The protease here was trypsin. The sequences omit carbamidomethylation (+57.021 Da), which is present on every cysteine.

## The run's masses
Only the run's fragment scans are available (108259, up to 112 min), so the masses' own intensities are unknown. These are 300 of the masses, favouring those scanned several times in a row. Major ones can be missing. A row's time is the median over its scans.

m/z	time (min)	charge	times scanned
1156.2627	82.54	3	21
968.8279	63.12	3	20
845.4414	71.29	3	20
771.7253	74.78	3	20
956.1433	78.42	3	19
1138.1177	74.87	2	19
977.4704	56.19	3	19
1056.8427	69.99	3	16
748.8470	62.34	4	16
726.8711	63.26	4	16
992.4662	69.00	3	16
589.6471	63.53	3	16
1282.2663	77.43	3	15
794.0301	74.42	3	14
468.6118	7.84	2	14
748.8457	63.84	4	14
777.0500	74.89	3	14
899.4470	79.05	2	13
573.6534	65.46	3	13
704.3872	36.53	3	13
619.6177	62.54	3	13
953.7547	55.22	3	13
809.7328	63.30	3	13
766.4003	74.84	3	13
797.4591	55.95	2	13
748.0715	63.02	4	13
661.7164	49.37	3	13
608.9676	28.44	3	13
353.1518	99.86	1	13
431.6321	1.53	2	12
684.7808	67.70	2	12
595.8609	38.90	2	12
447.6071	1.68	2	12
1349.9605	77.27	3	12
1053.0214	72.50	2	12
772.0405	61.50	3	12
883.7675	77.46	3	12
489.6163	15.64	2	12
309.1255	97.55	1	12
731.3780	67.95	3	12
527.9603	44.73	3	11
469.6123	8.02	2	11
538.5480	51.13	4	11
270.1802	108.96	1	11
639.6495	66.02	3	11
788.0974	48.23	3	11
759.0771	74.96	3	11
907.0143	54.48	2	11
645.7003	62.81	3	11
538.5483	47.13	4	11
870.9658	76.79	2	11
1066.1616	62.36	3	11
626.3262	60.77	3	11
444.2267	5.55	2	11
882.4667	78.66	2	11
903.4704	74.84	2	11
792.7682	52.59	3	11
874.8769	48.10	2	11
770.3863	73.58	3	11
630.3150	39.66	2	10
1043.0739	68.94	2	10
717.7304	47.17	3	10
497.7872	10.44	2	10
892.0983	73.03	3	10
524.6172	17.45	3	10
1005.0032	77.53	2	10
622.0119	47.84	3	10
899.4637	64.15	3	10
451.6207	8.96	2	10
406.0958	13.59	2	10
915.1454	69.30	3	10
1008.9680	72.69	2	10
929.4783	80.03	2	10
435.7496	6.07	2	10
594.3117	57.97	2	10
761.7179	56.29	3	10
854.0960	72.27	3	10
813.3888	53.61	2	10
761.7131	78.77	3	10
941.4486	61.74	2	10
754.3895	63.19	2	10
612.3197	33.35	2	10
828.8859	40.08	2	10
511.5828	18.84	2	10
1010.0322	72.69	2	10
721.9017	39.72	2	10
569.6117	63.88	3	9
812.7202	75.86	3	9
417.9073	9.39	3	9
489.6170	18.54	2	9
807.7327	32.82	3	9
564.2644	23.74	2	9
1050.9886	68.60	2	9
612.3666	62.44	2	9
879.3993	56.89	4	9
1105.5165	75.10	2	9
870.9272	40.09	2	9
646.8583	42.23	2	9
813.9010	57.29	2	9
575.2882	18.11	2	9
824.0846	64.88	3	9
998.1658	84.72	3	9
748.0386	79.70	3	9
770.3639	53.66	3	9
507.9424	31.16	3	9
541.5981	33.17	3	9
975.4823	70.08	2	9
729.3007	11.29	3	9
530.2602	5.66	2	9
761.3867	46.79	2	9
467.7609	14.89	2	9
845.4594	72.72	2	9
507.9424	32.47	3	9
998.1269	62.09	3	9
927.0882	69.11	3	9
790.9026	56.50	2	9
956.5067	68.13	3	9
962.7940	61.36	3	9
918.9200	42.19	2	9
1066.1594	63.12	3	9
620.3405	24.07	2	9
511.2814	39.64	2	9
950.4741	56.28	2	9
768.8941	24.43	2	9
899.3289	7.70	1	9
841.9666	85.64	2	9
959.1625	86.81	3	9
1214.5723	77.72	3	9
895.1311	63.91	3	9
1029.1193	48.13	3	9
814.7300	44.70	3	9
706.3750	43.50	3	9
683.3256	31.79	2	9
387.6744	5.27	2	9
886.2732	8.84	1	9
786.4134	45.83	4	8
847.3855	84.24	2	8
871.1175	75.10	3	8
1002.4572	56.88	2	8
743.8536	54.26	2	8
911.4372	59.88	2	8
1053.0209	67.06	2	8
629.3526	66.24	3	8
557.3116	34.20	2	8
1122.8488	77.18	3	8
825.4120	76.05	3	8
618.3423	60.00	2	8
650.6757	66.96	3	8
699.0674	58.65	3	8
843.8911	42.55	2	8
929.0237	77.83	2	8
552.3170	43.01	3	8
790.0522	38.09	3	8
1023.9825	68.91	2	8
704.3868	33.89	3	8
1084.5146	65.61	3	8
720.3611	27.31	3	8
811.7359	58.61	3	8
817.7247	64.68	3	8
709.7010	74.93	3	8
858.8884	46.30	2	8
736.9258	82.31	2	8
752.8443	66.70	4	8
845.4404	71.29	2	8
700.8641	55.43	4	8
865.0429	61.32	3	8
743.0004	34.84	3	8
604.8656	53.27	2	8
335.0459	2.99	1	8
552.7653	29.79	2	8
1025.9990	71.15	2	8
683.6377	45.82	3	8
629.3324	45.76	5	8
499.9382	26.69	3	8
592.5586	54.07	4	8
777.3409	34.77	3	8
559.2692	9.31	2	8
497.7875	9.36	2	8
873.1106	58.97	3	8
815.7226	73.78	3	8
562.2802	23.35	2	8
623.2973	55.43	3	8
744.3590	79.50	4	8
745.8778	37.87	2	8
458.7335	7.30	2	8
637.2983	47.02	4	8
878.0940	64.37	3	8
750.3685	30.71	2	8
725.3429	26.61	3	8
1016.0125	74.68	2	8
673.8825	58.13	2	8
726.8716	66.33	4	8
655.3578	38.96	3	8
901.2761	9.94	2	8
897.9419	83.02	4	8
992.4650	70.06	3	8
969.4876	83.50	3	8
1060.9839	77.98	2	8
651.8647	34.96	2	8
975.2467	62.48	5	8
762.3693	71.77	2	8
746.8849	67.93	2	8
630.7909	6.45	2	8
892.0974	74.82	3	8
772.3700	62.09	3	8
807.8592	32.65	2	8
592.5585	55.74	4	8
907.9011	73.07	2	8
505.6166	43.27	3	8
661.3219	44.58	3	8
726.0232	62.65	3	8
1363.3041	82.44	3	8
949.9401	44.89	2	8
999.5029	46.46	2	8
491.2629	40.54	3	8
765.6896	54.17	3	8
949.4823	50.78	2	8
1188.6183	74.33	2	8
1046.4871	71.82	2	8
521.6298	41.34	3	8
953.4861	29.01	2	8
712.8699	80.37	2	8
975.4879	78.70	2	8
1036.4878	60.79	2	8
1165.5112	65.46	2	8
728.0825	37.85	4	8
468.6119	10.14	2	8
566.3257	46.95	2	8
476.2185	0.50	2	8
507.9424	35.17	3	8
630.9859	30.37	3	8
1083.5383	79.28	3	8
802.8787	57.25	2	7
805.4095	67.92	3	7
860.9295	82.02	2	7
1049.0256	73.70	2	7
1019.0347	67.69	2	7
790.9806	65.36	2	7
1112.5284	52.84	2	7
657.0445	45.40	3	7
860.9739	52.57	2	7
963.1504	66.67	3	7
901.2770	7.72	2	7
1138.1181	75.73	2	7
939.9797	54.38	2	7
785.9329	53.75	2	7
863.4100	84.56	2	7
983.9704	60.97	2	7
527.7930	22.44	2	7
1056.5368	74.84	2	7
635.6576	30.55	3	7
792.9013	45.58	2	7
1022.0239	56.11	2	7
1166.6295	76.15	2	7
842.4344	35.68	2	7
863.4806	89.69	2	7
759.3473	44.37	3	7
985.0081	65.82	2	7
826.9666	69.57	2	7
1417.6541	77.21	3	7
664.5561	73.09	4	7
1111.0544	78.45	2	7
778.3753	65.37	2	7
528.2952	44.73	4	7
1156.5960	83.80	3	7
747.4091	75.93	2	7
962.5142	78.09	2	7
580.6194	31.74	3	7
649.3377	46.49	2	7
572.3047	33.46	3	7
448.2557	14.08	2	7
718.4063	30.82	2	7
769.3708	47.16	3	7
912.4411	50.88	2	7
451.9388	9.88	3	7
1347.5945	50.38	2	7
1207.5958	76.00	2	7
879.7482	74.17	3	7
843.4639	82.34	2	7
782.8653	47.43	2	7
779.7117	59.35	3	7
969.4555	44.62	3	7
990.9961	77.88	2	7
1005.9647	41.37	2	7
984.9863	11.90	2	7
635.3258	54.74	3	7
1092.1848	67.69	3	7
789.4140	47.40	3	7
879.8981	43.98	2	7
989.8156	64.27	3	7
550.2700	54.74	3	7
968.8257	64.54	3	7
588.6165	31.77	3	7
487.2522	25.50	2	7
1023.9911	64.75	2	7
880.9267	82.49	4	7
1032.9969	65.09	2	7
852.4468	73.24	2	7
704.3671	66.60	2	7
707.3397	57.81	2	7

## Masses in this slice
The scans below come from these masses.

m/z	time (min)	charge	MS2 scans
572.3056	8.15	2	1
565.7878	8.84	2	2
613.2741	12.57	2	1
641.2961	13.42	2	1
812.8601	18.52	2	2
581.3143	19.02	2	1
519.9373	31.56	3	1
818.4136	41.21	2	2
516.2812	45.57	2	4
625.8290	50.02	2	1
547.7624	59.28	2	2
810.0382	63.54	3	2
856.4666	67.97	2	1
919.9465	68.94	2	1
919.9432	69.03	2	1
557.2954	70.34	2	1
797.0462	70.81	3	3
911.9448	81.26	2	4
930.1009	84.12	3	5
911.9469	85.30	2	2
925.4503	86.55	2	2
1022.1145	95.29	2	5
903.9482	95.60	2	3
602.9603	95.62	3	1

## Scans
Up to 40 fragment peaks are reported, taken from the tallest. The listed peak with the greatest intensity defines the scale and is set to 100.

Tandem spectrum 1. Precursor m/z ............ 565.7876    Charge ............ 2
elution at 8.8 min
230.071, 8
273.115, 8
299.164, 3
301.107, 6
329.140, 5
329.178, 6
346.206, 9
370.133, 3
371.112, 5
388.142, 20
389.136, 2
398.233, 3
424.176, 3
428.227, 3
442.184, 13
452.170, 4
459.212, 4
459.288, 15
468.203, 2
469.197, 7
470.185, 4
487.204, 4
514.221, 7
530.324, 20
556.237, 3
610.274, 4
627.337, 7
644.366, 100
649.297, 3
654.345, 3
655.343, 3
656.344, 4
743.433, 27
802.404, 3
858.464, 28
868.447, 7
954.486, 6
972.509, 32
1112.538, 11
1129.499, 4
Rank 1: SANDVNALQAK - 0.99
Identified fragments: 346.206: y3+, 459.288: y4+, 530.324: y5+, 644.366: y6+, 743.433: y7+, 858.464: y8+, 972.509: y9+, 273.115: b3+, 388.142: b4+, 487.204: b5+, 329.178: y3-NH3+, 627.337: y6-NH3+, 954.486: y9-H2O+, 370.133: b4-H2O+, 371.112: b4-NH3+, 469.197: b5-H2O+, 470.185: b5-NH3+, 459.212: a5+, 329.140: internal-NDV, 398.233: internal-VNAL

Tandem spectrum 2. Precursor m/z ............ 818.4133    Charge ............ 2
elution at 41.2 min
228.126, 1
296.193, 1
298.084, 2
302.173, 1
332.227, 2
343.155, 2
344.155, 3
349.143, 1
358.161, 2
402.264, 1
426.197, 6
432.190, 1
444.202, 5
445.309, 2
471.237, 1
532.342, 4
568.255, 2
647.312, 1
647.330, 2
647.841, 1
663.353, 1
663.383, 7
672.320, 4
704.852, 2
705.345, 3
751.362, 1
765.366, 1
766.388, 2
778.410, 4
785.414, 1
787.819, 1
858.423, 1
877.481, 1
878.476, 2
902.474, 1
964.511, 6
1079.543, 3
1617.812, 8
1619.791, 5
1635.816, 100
Rank 1: NIDTLDSVDMSIGKK - 0.99
Identified fragments: 332.227: y3+, 445.309: y4+, 532.342: y5+, 663.383: y6+, 778.410: y7+, 877.481: y8+, 964.511: y9+, 1079.543: y10+, 647.330: y12++, 704.852: y13++, 343.155: b3+, 444.202: b4+, 672.320: b6+, 858.423: b8+, 426.197: b4-H2O+, 1635.816: prec+

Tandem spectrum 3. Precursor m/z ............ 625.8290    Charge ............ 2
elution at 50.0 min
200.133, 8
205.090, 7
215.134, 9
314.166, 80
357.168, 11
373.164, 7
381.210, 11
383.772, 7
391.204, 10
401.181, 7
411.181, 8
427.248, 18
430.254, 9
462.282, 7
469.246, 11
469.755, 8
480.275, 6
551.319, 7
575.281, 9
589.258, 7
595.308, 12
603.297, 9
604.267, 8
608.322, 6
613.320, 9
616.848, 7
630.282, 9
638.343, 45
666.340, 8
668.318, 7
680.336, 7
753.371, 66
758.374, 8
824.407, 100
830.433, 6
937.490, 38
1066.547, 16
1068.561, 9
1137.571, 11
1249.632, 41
Rank 1: LAELADSGLFSK - 0.99
Identified fragments: 381.210: y3+, 551.319: y5+, 638.343: y6+, 753.371: y7+, 824.407: y8+, 937.490: y9+, 469.246: y9++, 1066.547: y10+, 1137.571: y11+, 314.166: b3+, 427.248: b4+, 613.320: b6+, 480.275: b5-H2O+, 595.308: b6-H2O+

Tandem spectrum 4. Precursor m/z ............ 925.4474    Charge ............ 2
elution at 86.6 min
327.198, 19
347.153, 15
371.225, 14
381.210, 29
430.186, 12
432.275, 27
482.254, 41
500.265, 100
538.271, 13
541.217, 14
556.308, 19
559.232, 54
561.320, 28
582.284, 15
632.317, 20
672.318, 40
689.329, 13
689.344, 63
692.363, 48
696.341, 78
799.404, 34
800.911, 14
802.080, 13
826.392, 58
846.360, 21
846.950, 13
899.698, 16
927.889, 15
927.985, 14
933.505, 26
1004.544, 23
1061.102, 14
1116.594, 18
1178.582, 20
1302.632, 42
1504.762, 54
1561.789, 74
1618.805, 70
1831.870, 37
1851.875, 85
Rank 1: not identified

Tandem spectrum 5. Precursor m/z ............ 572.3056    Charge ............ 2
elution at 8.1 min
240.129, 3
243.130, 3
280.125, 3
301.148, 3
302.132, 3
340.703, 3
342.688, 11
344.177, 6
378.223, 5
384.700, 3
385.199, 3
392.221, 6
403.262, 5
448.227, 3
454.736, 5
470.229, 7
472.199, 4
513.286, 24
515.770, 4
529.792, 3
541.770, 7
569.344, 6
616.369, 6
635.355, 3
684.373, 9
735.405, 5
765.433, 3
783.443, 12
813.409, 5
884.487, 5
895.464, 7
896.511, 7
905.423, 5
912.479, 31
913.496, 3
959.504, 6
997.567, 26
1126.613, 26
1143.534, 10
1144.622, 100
Rank 1: no peptide assigned

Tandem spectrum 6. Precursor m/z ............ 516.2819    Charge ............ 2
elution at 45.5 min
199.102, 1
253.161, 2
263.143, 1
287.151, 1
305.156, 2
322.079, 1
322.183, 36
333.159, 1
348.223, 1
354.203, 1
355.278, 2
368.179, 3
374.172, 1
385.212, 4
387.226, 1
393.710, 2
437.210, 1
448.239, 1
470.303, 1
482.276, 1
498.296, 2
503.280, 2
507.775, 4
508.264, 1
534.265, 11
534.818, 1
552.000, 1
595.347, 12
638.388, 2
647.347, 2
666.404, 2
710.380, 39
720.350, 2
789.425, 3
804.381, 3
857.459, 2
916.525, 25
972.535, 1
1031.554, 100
Rank 1: DLRLPDFR - 0.99
Identified fragments: 322.183: y2+, 437.210: y3+, 534.265: y4+, 647.347: y5+, 916.525: y7+, 385.212: b3+, 498.296: b4+, 595.347: b5+, 710.380: b6+, 857.459: b7+, 305.156: y2-NH3+, 393.710: y6-NH3++, 470.303: a4+, 507.775: prec-NH3++, 1031.554: prec+

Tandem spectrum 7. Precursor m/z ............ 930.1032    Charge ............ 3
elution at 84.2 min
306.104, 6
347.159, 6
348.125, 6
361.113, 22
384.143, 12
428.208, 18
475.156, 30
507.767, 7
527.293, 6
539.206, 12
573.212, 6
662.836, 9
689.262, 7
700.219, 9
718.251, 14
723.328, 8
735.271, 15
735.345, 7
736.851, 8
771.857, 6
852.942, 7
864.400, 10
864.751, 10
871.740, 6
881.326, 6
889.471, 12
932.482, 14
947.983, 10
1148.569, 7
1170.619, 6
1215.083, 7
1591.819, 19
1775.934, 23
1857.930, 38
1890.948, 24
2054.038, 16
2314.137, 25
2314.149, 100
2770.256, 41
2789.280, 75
Rank 1: EACNPYYDALPAVVQEYMDKVNAK - 0.90
Identified fragments: 662.836: y11++, 1591.819: y14+, 852.942: y15++, 1775.934: y16+, 1890.948: y17+, 2054.038: y18+, 2314.137: y20+, 361.113: b3+, 475.156: b4+, 735.271: b6+, 1148.569: y20-H2O++, 718.251: b6-NH3+, 881.326: b7-NH3+, 723.328: internal-PYYDAL

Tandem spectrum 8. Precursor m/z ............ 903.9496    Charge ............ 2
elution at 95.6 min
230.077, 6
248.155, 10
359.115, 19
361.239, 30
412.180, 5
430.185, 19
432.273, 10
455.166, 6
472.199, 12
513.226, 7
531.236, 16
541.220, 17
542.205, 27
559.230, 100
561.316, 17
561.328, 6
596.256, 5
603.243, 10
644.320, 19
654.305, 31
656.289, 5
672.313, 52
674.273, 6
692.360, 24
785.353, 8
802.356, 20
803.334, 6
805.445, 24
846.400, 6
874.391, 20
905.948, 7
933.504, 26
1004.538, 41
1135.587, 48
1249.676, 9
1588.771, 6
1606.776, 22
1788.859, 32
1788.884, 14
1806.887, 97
Rank 1: SINDEIMAQIMEAITK - 0.99
Identified fragments: 248.155: y2+, 361.239: y3+, 432.273: y4+, 561.328: y5+, 692.360: y6+, 805.445: y7+, 933.504: y8+, 1004.538: y9+, 1135.587: y10+, 1606.776: y14+, 430.185: b4+, 559.230: b5+, 672.313: b6+, 874.391: b8+, 1588.771: y14-H2O+, 412.180: b4-H2O+, 541.220: b5-H2O+, 542.205: b5-NH3+, 654.305: b6-H2O+, 785.353: b7-H2O+, 531.236: a5+, 644.320: a6+, 846.400: a8+, 1806.887: prec+, 230.077: internal-ND, 359.115: internal-NDE, 472.199: internal-INDE

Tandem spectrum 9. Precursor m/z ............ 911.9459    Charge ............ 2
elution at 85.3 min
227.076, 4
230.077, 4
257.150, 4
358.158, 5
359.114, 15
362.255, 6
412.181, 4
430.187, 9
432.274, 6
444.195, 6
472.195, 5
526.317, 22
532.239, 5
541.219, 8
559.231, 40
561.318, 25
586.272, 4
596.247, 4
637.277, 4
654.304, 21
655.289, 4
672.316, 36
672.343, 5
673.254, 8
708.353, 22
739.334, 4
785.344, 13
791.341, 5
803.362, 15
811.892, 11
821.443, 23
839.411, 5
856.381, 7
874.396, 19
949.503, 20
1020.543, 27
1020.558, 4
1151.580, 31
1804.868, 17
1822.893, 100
Relative to scan 8, the neutral mass is about 15.99 Da heavier. Shared peaks include that scan's b4+, b5+, b6+, b8+, y4+ and y5+. Shifted by that mass: that scan's y6+ to 708.353, y7+ to 821.443, y8+ to 949.503, y9+ to 1020.543, y10+ to 1151.580.
Rank 1: SINDEIMAQIM(ox)EAITK - 0.99
Identified fragments: 432.274: y4+, 561.318: y5+, 708.353: y6+, 821.443: y7+, 949.503: y8+, 1020.543: y9+, 1151.580: y10+, 811.892: y14++, 430.187: b4+, 559.231: b5+, 672.316: b6+, 803.362: b7+, 874.396: b8+, 412.181: b4-H2O+, 541.219: b5-H2O+, 654.304: b6-H2O+, 655.289: b6-NH3+, 785.344: b7-H2O+, 856.381: b8-H2O+, 1822.893: prec+, 230.077: internal-ND, 358.158: internal-DEI

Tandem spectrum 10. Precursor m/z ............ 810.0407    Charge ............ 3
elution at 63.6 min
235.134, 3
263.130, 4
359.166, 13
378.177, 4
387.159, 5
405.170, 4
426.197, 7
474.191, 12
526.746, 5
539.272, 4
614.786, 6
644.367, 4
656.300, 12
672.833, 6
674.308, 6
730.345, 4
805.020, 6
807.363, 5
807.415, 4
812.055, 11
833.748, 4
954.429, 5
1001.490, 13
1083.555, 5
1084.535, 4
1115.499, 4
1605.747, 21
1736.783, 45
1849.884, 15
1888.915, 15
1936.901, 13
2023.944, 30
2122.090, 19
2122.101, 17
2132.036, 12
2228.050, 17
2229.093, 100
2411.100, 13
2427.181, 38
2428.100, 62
Rank 1: EAGFSSIMFDGSHYPIEENVAK - 0.90
Identified fragments: 1605.747: y14+, 1736.783: y15+, 1849.884: y16+, 1936.901: y17+, 2023.944: y18+, 2228.050: y20+, 405.170: b4+, 387.159: b4-H2O+, 474.191: b5-H2O+, 674.308: b7-H2O+, 2428.100: prec+

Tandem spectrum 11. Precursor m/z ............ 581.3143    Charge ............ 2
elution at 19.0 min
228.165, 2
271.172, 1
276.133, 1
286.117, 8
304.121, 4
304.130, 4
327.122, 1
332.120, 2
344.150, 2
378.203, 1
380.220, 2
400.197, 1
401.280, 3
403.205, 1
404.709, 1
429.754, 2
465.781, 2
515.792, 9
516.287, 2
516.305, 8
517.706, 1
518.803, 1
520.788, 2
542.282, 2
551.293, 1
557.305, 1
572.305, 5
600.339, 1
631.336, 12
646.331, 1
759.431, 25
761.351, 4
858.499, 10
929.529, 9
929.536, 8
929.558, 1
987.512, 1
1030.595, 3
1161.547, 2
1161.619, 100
Rank 1: MTAVKDDLIR - 0.99
Identified fragments: 401.280: y3+, 516.305: y4+, 631.336: y5+, 759.431: y6+, 380.220: y6++, 858.499: y7+, 429.754: y7++, 929.536: y8+, 1030.595: y9+, 515.792: y9++, 304.130: b3+, 403.205: b4+, 646.331: b6+, 761.351: b7+, 987.512: b9+, 271.172: y2-NH3+, 286.117: b3-H2O+, 276.133: a3+, 572.305: prec-H2O++, 1161.619: prec+

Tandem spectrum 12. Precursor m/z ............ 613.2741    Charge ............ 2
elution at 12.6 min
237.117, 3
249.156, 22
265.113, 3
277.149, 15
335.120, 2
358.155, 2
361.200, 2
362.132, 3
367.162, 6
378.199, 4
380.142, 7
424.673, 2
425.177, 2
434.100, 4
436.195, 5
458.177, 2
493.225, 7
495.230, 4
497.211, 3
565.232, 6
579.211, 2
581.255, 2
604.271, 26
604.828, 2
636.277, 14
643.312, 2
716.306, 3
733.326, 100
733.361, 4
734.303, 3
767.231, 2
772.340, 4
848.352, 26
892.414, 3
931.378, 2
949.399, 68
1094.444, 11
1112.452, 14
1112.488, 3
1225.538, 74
Rank 1: IYTDPAECTR - 0.99
Identified fragments: 436.195: y3+, 565.232: y4+, 636.277: y5+, 733.326: y6+, 367.162: y6++, 848.352: y7+, 424.673: y7++, 949.399: y8+, 1112.452: y9+, 277.149: b2+, 378.199: b3+, 493.225: b4+, 716.306: y6-NH3+, 358.155: y6-H2O++, 931.378: y8-H2O+, 1094.444: y9-H2O+, 643.312: b6-H2O+, 772.340: b7-H2O+, 249.156: a2+, 604.271: prec-H2O++, 1225.538: prec+, 362.132: internal-YTD-H2O, 380.142: internal-YTD

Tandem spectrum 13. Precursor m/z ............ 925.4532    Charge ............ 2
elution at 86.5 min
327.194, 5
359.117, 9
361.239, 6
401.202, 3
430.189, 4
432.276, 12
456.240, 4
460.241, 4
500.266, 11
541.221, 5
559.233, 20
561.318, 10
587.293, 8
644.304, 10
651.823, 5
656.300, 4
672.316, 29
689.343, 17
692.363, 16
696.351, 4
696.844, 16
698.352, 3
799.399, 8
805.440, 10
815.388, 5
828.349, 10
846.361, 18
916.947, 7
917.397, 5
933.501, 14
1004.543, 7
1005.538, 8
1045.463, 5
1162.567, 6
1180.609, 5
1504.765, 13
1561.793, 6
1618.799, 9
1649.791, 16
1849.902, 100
Rank 1: unknown

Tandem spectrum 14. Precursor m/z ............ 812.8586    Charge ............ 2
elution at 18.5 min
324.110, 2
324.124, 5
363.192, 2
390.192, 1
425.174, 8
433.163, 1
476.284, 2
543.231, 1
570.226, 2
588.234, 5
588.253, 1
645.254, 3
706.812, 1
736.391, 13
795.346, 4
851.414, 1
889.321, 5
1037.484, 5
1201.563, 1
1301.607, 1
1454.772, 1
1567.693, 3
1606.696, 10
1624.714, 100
Rank 1: GHETYGEDPYLTSR - 0.99
Identified fragments: 363.192: y3+, 476.284: y4+, 736.391: y6+, 851.414: y7+, 1037.484: y9+, 1301.607: y11+, 1567.693: y13+, 324.124: b3+, 425.174: b4+, 588.234: b5+, 645.254: b6+, 889.321: b8+, 706.812: y12-H2O++, 570.226: b5-H2O+, 1624.714: prec+

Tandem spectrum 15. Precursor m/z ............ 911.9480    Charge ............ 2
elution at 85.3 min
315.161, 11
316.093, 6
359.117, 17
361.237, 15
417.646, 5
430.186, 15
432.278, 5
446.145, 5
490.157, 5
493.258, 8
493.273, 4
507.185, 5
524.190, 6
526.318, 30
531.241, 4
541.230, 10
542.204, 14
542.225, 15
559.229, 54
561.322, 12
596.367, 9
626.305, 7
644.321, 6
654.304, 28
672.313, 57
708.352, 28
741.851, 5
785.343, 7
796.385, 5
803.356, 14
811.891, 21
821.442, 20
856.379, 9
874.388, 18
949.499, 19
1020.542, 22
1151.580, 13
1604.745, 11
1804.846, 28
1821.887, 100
Same precursor as scan 9 and at about the same time. Shared peaks include that scan's y4+, y5+, y6+, y7+, y8+, y9+, y10+ and y14++.
Rank 1: SINDEIMAQIM(ox)EAITK - 0.99
Identified fragments: 361.237: y3+, 432.278: y4+, 561.322: y5+, 708.352: y6+, 821.442: y7+, 949.499: y8+, 1020.542: y9+, 1151.580: y10+, 811.891: y14++, 315.161: b3+, 430.186: b4+, 559.229: b5+, 672.313: b6+, 803.356: b7+, 874.388: b8+, 1604.745: y14-H2O+, 541.230: b5-H2O+, 542.204: b5-NH3+, 654.304: b6-H2O+, 785.343: b7-H2O+, 856.379: b8-H2O+, 531.241: a5+, 644.321: a6+, 359.117: internal-NDE

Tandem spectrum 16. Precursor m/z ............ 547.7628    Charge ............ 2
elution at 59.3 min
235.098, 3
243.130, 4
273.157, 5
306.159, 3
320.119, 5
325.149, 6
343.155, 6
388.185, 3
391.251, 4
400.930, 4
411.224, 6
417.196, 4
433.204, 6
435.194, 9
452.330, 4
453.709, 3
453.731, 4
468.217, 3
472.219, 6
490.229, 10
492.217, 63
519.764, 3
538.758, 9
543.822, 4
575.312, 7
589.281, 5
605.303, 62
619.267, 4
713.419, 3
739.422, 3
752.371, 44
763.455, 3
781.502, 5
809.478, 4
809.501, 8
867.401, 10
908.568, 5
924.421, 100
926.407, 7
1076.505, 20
Rank 1: GIGDFLGEMR - 0.99
Identified fragments: 306.159: y2+, 435.194: y3+, 492.217: y4+, 605.303: y5+, 752.371: y6+, 867.401: y7+, 924.421: y8+, 343.155: b4+, 490.229: b5+, 417.196: y3-H2O+, 453.709: y8-H2O++, 325.149: b4-H2O+, 472.219: b5-H2O+, 538.758: prec-H2O++, 320.119: internal-GDF, 433.204: internal-IGDF

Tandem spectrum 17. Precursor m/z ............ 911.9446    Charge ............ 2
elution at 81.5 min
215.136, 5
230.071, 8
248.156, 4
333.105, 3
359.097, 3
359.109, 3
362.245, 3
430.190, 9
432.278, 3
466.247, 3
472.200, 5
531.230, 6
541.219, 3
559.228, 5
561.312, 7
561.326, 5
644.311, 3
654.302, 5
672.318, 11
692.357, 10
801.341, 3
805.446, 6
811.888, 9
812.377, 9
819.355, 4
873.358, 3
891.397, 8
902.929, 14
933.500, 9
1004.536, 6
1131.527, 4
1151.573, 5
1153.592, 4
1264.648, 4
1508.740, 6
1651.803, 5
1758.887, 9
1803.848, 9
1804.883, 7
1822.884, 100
The same precursor as scan 9, but 4 min earlier. A modification may sit on another residue here, which would move the fragments between the two sites. Shared peaks include that scan's b4+, b5+, b6+, y4+, y5+, y10+ and y14++.
Rank 1: SINDEIM(ox)AQIMEAITK - 0.99
Identified fragments: 248.156: y2+, 432.278: y4+, 561.326: y5+, 692.357: y6+, 805.446: y7+, 933.500: y8+, 1004.536: y9+, 1151.573: y10+, 1264.648: y11+, 1508.740: y13+, 811.888: y14++, 430.190: b4+, 559.228: b5+, 672.318: b6+, 819.355: b7+, 1131.527: b10+, 541.219: b5-H2O+, 654.302: b6-H2O+, 801.341: b7-H2O+, 873.358: b8-NH3+, 902.929: prec-H2O++, 1822.884: prec+, 472.200: internal-INDE

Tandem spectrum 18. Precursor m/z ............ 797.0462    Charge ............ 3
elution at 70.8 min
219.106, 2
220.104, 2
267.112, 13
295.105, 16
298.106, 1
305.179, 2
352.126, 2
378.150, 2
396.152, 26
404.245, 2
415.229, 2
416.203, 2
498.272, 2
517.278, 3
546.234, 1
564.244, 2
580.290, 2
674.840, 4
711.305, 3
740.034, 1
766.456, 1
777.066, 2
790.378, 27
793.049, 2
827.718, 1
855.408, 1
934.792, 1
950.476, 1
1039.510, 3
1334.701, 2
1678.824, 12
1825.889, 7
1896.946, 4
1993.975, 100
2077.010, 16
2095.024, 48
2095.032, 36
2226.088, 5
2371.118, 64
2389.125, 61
Rank 1: YMTPAFVTMTSPCHFTLVTGK - 0.99
Identified fragments: 305.179: y3+, 404.245: y4+, 580.290: y10++, 790.378: y14++, 1678.824: y15+, 1825.889: y16+, 1896.946: y17+, 1993.975: y18+, 2095.032: y19+, 2226.088: y20+, 295.105: b2+, 396.152: b3+, 564.244: b5+, 711.305: b6+, 2077.010: y19-H2O+, 1039.510: y19-NH3++, 378.150: b3-H2O+, 546.234: b5-H2O+, 267.112: a2+, 2389.125: prec+, 415.229: internal-PAFV

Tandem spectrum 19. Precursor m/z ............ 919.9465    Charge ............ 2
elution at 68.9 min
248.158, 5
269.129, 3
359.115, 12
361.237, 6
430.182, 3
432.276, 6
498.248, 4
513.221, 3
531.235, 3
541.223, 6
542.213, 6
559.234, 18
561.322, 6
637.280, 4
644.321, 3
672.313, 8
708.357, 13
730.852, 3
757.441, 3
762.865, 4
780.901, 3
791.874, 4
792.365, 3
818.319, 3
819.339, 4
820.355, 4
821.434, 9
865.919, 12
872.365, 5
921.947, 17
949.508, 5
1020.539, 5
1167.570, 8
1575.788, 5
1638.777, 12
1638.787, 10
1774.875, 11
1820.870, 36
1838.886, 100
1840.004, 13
Against scan 15, this peptide measures about 16.00 Da heavier. Shared peaks include that scan's b5+, b6+, y4+, y5+, y6+, y7+, y8+ and y9+. Shifted by that mass: that scan's b7+ to 819.339, y10+ to 1167.570.
Rank 1: SINDEIM(ox)AQIM(ox)EAITK - 0.99
Identified fragments: 248.158: y2+, 432.276: y4+, 561.322: y5+, 708.357: y6+, 821.434: y7+, 949.508: y8+, 1020.539: y9+, 1167.570: y10+, 762.865: y13++, 1638.777: y14+, 559.234: b5+, 672.313: b6+, 819.339: b7+, 757.441: y7-CH4SO+, 541.223: b5-H2O+, 542.213: b5-NH3+, 872.365: b8-H2O+, 531.235: a5+, 644.321: a6+, 1838.886: prec+

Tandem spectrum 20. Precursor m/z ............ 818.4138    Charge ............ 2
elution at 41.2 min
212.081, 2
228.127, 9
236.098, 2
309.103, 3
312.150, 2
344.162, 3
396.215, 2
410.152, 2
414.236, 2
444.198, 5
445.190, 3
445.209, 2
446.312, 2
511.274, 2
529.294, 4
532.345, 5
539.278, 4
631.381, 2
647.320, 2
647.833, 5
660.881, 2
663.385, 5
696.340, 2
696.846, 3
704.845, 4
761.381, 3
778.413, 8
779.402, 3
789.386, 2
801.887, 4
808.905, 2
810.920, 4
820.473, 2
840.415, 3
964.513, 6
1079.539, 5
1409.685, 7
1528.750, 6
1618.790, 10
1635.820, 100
The same precursor as scan 2 and at about the same time. The peaks in common include that scan's y5+, y6+, y7+, y9+ and y10+.
Rank 1: NIDTLDSVDMSIGKK - 0.99
Identified fragments: 532.345: y5+, 663.385: y6+, 778.413: y7+, 964.513: y9+, 1079.539: y10+, 696.340: y13-NH3++, 539.278: b5-H2O+, 840.415: b8-H2O+, 1635.820: prec+, 696.846: y13-NH3++ isotope

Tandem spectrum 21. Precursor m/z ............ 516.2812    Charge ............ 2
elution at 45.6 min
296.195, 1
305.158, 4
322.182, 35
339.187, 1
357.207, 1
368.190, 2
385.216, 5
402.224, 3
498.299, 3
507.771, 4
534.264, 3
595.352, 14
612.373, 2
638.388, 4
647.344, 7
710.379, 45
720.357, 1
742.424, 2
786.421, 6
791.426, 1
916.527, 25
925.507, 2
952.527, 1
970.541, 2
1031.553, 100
Same precursor as scan 6 and at about the same time. The peaks in common include scan 6's b3+, b4+, b5+, b6+, y2+, y4+, y5+ and y7+.
Rank 1: DLRLPDFR - 0.99
Identified fragments: 322.182: y2+, 534.264: y4+, 647.344: y5+, 402.224: y6++, 916.527: y7+, 385.216: b3+, 498.299: b4+, 595.352: b5+, 710.379: b6+, 305.158: y2-NH3+, 786.421: y6-NH3+, 368.190: b3-NH3+, 507.771: prec-NH3++, 1031.553: prec+

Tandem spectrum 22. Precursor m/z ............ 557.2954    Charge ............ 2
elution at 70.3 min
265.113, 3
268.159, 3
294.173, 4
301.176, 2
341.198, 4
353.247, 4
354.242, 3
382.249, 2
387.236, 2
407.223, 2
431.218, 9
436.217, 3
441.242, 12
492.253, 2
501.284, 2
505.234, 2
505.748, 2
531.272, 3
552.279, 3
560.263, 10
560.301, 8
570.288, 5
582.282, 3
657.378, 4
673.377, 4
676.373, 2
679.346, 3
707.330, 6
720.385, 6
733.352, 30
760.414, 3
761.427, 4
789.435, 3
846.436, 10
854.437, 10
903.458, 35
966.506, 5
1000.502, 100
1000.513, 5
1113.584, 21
Rank 1: LPGIYEFFK - 0.99
Identified fragments: 441.242: y3+, 570.288: y4+, 733.352: y5+, 846.436: y6+, 903.458: y7+, 1000.513: y8+, 552.279: y4-H2O+

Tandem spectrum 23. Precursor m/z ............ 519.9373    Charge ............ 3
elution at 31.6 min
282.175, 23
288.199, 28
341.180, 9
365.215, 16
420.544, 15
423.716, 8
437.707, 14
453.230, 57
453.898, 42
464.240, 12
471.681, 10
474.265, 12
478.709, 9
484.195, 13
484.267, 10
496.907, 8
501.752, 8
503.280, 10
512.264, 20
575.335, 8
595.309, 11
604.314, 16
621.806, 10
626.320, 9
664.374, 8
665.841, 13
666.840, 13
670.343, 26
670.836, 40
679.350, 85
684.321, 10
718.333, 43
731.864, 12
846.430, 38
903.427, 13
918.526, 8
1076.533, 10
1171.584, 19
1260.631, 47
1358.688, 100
Rank 1: SLPALTEKDEADLR - 0.99
Identified fragments: 288.199: y2+, 474.265: y4+, 718.333: y6+, 846.430: y7+, 423.716: y7++, 1076.533: y9+, 595.309: y10++, 1260.631: y11+, 679.350: y12++, 1171.584: y10-H2O+, 670.343: y12-H2O++, 670.836: y12-NH3++

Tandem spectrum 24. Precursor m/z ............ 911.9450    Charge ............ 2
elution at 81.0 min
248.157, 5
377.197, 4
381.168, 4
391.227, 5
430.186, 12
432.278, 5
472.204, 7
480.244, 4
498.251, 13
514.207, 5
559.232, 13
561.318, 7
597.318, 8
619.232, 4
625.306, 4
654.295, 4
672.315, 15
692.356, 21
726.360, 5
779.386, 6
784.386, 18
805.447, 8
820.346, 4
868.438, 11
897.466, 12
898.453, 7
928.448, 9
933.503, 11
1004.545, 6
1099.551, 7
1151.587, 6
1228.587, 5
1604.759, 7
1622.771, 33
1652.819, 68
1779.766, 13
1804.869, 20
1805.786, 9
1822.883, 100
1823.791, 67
The same precursor as scan 17. Shared peaks include scan 17's y2+, y4+, y5+, y6+, y7+, y8+, y9+ and y10+.
Rank 1: SINDEIM(ox)AQIMEAITK - 0.99
Identified fragments: 248.157: y2+, 432.278: y4+, 561.318: y5+, 692.356: y6+, 805.447: y7+, 933.503: y8+, 1004.545: y9+, 1151.587: y10+, 1622.771: y14+, 868.438: y15++, 430.186: b4+, 559.232: b5+, 672.315: b6+, 1604.759: y14-H2O+, 654.295: b6-H2O+, 1822.883: prec+, 472.204: internal-INDE

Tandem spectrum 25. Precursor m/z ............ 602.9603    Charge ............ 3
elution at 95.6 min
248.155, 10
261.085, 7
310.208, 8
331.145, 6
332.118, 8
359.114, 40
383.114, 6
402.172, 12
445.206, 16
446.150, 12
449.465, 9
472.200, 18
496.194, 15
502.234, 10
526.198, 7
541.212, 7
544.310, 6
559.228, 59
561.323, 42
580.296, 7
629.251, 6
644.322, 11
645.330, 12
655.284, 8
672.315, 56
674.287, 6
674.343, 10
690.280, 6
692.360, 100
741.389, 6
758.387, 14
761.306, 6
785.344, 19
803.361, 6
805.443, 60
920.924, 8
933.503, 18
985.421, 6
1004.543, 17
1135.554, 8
The same neutral mass as scan 8, in a different charge state and at about the same time. The peaks in common include scan 8's b5+, b6+, y2+, y5+, y6+, y7+, y8+ and y9+.
Rank 1: SINDEIMAQIMEAITK - 0.90
Identified fragments: 248.155: y2+, 561.323: y5+, 692.360: y6+, 805.443: y7+, 933.503: y8+, 1004.543: y9+, 559.228: b5+, 672.315: b6+, 803.361: b7+, 674.343: y6-H2O+, 655.284: b6-NH3+, 785.344: b7-H2O+, 985.421: b9-NH3+, 644.322: a6+, 445.206: internal-EIMA, 472.200: internal-INDE

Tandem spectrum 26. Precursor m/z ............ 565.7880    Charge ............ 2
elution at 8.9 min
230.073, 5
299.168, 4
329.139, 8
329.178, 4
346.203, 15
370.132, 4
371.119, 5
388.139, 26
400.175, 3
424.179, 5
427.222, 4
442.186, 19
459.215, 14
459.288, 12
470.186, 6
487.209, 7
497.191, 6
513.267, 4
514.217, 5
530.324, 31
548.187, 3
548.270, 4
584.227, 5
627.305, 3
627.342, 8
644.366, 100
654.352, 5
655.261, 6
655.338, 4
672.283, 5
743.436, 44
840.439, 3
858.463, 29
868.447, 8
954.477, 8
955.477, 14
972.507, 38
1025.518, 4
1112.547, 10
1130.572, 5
Same precursor as scan 1 and at about the same time. Shared peaks include scan 1's b5+, y3+, y4+, y5+, y6+, y7+, y8+ and y9+.
Rank 1: SANDVNALQAK - 0.99
Identified fragments: 346.203: y3+, 459.288: y4+, 530.324: y5+, 644.366: y6+, 743.436: y7+, 858.463: y8+, 972.507: y9+, 388.139: b4+, 487.209: b5+, 672.283: b7+, 329.178: y3-NH3+, 627.342: y6-NH3+, 840.439: y8-H2O+, 954.477: y9-H2O+, 955.477: y9-NH3+, 1025.518: y10-H2O+, 513.267: y10-H2O++, 370.132: b4-H2O+, 371.119: b4-NH3+, 470.186: b5-NH3+, 584.227: b6-NH3+, 655.261: b7-NH3+, 459.215: a5+, 1130.572: prec+, 230.073: internal-ND, 299.168: internal-NAL, 400.175: internal-ANDV, 427.222: internal-NALQ

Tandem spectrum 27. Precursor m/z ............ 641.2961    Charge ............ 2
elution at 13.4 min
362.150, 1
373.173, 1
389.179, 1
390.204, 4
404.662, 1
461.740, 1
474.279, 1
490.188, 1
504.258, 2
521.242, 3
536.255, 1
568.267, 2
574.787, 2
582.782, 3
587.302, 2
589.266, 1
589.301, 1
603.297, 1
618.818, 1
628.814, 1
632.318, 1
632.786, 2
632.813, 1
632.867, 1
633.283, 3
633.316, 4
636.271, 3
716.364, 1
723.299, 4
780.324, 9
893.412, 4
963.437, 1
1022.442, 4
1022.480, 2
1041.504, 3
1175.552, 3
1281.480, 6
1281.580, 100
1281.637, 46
Rank 1: KMELGSMDASGR - 0.90
Identified fragments: 390.204: y4+, 636.271: y6+, 723.299: y7+, 362.150: y7++, 780.324: y8+, 893.412: y9+, 1022.442: y10+, 389.179: b3+, 373.173: y4-NH3+, 632.786: prec-NH3++, 1281.580: prec+

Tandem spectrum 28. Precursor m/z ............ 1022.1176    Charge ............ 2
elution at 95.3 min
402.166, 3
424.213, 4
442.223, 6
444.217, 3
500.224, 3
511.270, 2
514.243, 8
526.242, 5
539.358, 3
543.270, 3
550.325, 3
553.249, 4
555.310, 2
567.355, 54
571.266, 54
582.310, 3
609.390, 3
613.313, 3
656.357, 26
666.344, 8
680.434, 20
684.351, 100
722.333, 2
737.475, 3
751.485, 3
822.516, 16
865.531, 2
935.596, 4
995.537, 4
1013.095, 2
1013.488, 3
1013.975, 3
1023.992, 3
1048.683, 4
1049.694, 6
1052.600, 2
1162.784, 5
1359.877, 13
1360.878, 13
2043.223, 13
Rank 1: AIEEAGIPTIIIAALPPVVR - 0.90
Identified fragments: 567.355: y5+, 680.434: y6+, 751.485: y7+, 822.516: y8+, 935.596: y9+, 1048.683: y10+, 1359.877: y13+, 865.531: y17++, 514.243: b5+, 571.266: b6+, 684.351: b7+, 995.537: b10+, 550.325: y5-NH3+, 553.249: b6-H2O+, 666.344: b7-H2O+, 543.270: a6+, 656.357: a7+, 1013.095: prec-H2O++, 609.390: internal-PTIIIA, 1360.878: y13+ isotope

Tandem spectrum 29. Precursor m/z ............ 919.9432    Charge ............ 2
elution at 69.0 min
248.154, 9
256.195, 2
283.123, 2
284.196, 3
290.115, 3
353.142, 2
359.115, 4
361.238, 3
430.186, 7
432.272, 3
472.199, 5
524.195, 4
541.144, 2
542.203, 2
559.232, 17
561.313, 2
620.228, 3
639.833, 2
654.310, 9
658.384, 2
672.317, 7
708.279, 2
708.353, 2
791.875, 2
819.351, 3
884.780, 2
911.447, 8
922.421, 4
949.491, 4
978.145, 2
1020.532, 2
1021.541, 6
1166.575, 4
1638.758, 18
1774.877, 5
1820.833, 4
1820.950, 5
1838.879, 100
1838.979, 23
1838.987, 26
Same precursor as scan 19 and at about the same time. The peaks in common include that scan's b7+, y2+, y4+, y5+, y6+, y8+, y9+ and y14+.
Rank 1: SINDEIM(ox)AQIM(ox)EAITK - 0.99
Identified fragments: 248.154: y2+, 361.238: y3+, 432.272: y4+, 561.313: y5+, 708.353: y6+, 949.491: y8+, 1020.532: y9+, 1638.758: y14+, 430.186: b4+, 559.232: b5+, 672.317: b6+, 819.351: b7+, 542.203: b5-NH3+, 654.310: b6-H2O+, 1838.879: prec+, 359.115: internal-NDE, 472.199: internal-INDE

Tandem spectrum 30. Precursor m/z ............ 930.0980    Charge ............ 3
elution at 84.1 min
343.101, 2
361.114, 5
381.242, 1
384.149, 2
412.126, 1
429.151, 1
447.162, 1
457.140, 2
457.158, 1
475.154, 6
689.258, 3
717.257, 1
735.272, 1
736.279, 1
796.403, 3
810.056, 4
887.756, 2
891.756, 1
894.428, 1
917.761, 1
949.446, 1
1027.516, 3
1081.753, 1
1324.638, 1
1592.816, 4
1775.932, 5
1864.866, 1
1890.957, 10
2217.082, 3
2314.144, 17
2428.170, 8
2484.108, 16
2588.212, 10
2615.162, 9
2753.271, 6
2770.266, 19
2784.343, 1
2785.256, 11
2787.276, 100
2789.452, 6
Same precursor as scan 7 and at about the same time. The peaks in common include that scan's b3+, b4+, b6+, y16+, y17+ and y20+.
Rank 1: EACNPYYDALPAVVQEYMDKVNAK - 0.90
Identified fragments: 1324.638: y11+, 796.403: y14++, 1775.932: y16+, 1890.957: y17+, 1027.516: y18++, 2217.082: y19+, 2314.144: y20+, 2428.170: y21+, 2588.212: y22+, 361.114: b3+, 475.154: b4+, 735.272: b6+, 343.101: b3-H2O+, 457.158: b4-H2O+, 717.257: b6-H2O+, 447.162: a4+

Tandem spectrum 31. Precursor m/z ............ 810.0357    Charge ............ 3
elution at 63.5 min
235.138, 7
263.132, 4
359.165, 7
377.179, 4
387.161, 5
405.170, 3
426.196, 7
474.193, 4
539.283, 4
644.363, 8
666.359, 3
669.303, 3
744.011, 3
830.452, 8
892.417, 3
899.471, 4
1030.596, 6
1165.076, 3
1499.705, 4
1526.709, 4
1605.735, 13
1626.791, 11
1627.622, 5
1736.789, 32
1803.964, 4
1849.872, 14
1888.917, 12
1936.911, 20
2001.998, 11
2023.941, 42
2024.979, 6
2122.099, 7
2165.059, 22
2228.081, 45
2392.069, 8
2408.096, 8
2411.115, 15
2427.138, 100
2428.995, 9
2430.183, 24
Same precursor as scan 10 and at about the same time. The peaks in common include scan 10's b4+, y14+, y15+, y16+, y17+ and y18+.
Rank 1: EAGFSSIMFDGSHYPIEENVAK - 0.90
Identified fragments: 899.471: y8+, 1605.735: y14+, 1736.789: y15+, 1849.872: y16+, 1936.911: y17+, 2023.941: y18+, 405.170: b4+, 387.161: b4-H2O+, 474.193: b5-H2O+, 377.179: a4+

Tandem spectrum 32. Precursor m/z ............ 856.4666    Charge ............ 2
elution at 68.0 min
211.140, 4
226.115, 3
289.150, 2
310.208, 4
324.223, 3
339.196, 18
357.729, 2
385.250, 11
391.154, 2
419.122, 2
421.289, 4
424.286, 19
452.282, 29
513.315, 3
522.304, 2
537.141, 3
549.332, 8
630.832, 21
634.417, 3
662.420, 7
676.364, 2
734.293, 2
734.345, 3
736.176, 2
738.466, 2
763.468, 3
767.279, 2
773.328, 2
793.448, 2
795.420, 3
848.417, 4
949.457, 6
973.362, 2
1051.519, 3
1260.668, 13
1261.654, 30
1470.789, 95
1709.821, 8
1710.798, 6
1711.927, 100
Rank 1: AGLPLPLTTGDYQPIR - 0.99
Identified fragments: 385.250: y3+, 513.315: y4+, 676.364: y5+, 848.417: y7+, 949.457: y8+, 1260.668: y11+, 630.832: y11++, 1470.789: y13+, 339.196: b4+, 452.282: b5+, 549.332: b6+, 662.420: b7+, 763.468: b8+, 424.286: a5+, 1711.927: prec+

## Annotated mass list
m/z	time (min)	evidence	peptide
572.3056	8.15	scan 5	unassigned
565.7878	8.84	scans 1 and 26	SANDVNALQAK
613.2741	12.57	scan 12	IYTDPAECTR
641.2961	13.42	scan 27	KMELGSMDASGR
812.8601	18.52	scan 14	GHETYGEDPYLTSR
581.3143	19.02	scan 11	MTAVKDDLIR
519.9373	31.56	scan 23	SLPALTEKDEADLR
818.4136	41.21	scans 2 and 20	NIDTLDSVDMSIGKK
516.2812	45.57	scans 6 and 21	DLRLPDFR
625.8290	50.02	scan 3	LAELADSGLFSK
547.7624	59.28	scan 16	GIGDFLGEMR
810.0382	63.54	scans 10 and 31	EAGFSSIMFDGSHYPIEENVAK
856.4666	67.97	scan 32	AGLPLPLTTGDYQPIR
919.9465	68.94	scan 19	SINDEIM(ox)AQIM(ox)EAITK
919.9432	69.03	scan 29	SINDEIM(ox)AQIM(ox)EAITK
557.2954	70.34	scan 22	LPGIYEFFK
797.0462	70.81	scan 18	YMTPAFVTMTSPCHFTLVTGK
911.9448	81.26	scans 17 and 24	SINDEIM(ox)AQIMEAITK
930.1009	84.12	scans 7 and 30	EACNPYYDALPAVVQEYMDKVNAK
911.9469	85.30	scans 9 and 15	SINDEIMAQIM(ox)EAITK
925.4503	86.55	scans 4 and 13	unassigned
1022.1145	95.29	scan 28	AIEEAGIPTIIIAALPPVVR
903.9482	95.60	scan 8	SINDEIMAQIMEAITK
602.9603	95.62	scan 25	SINDEIMAQIMEAITK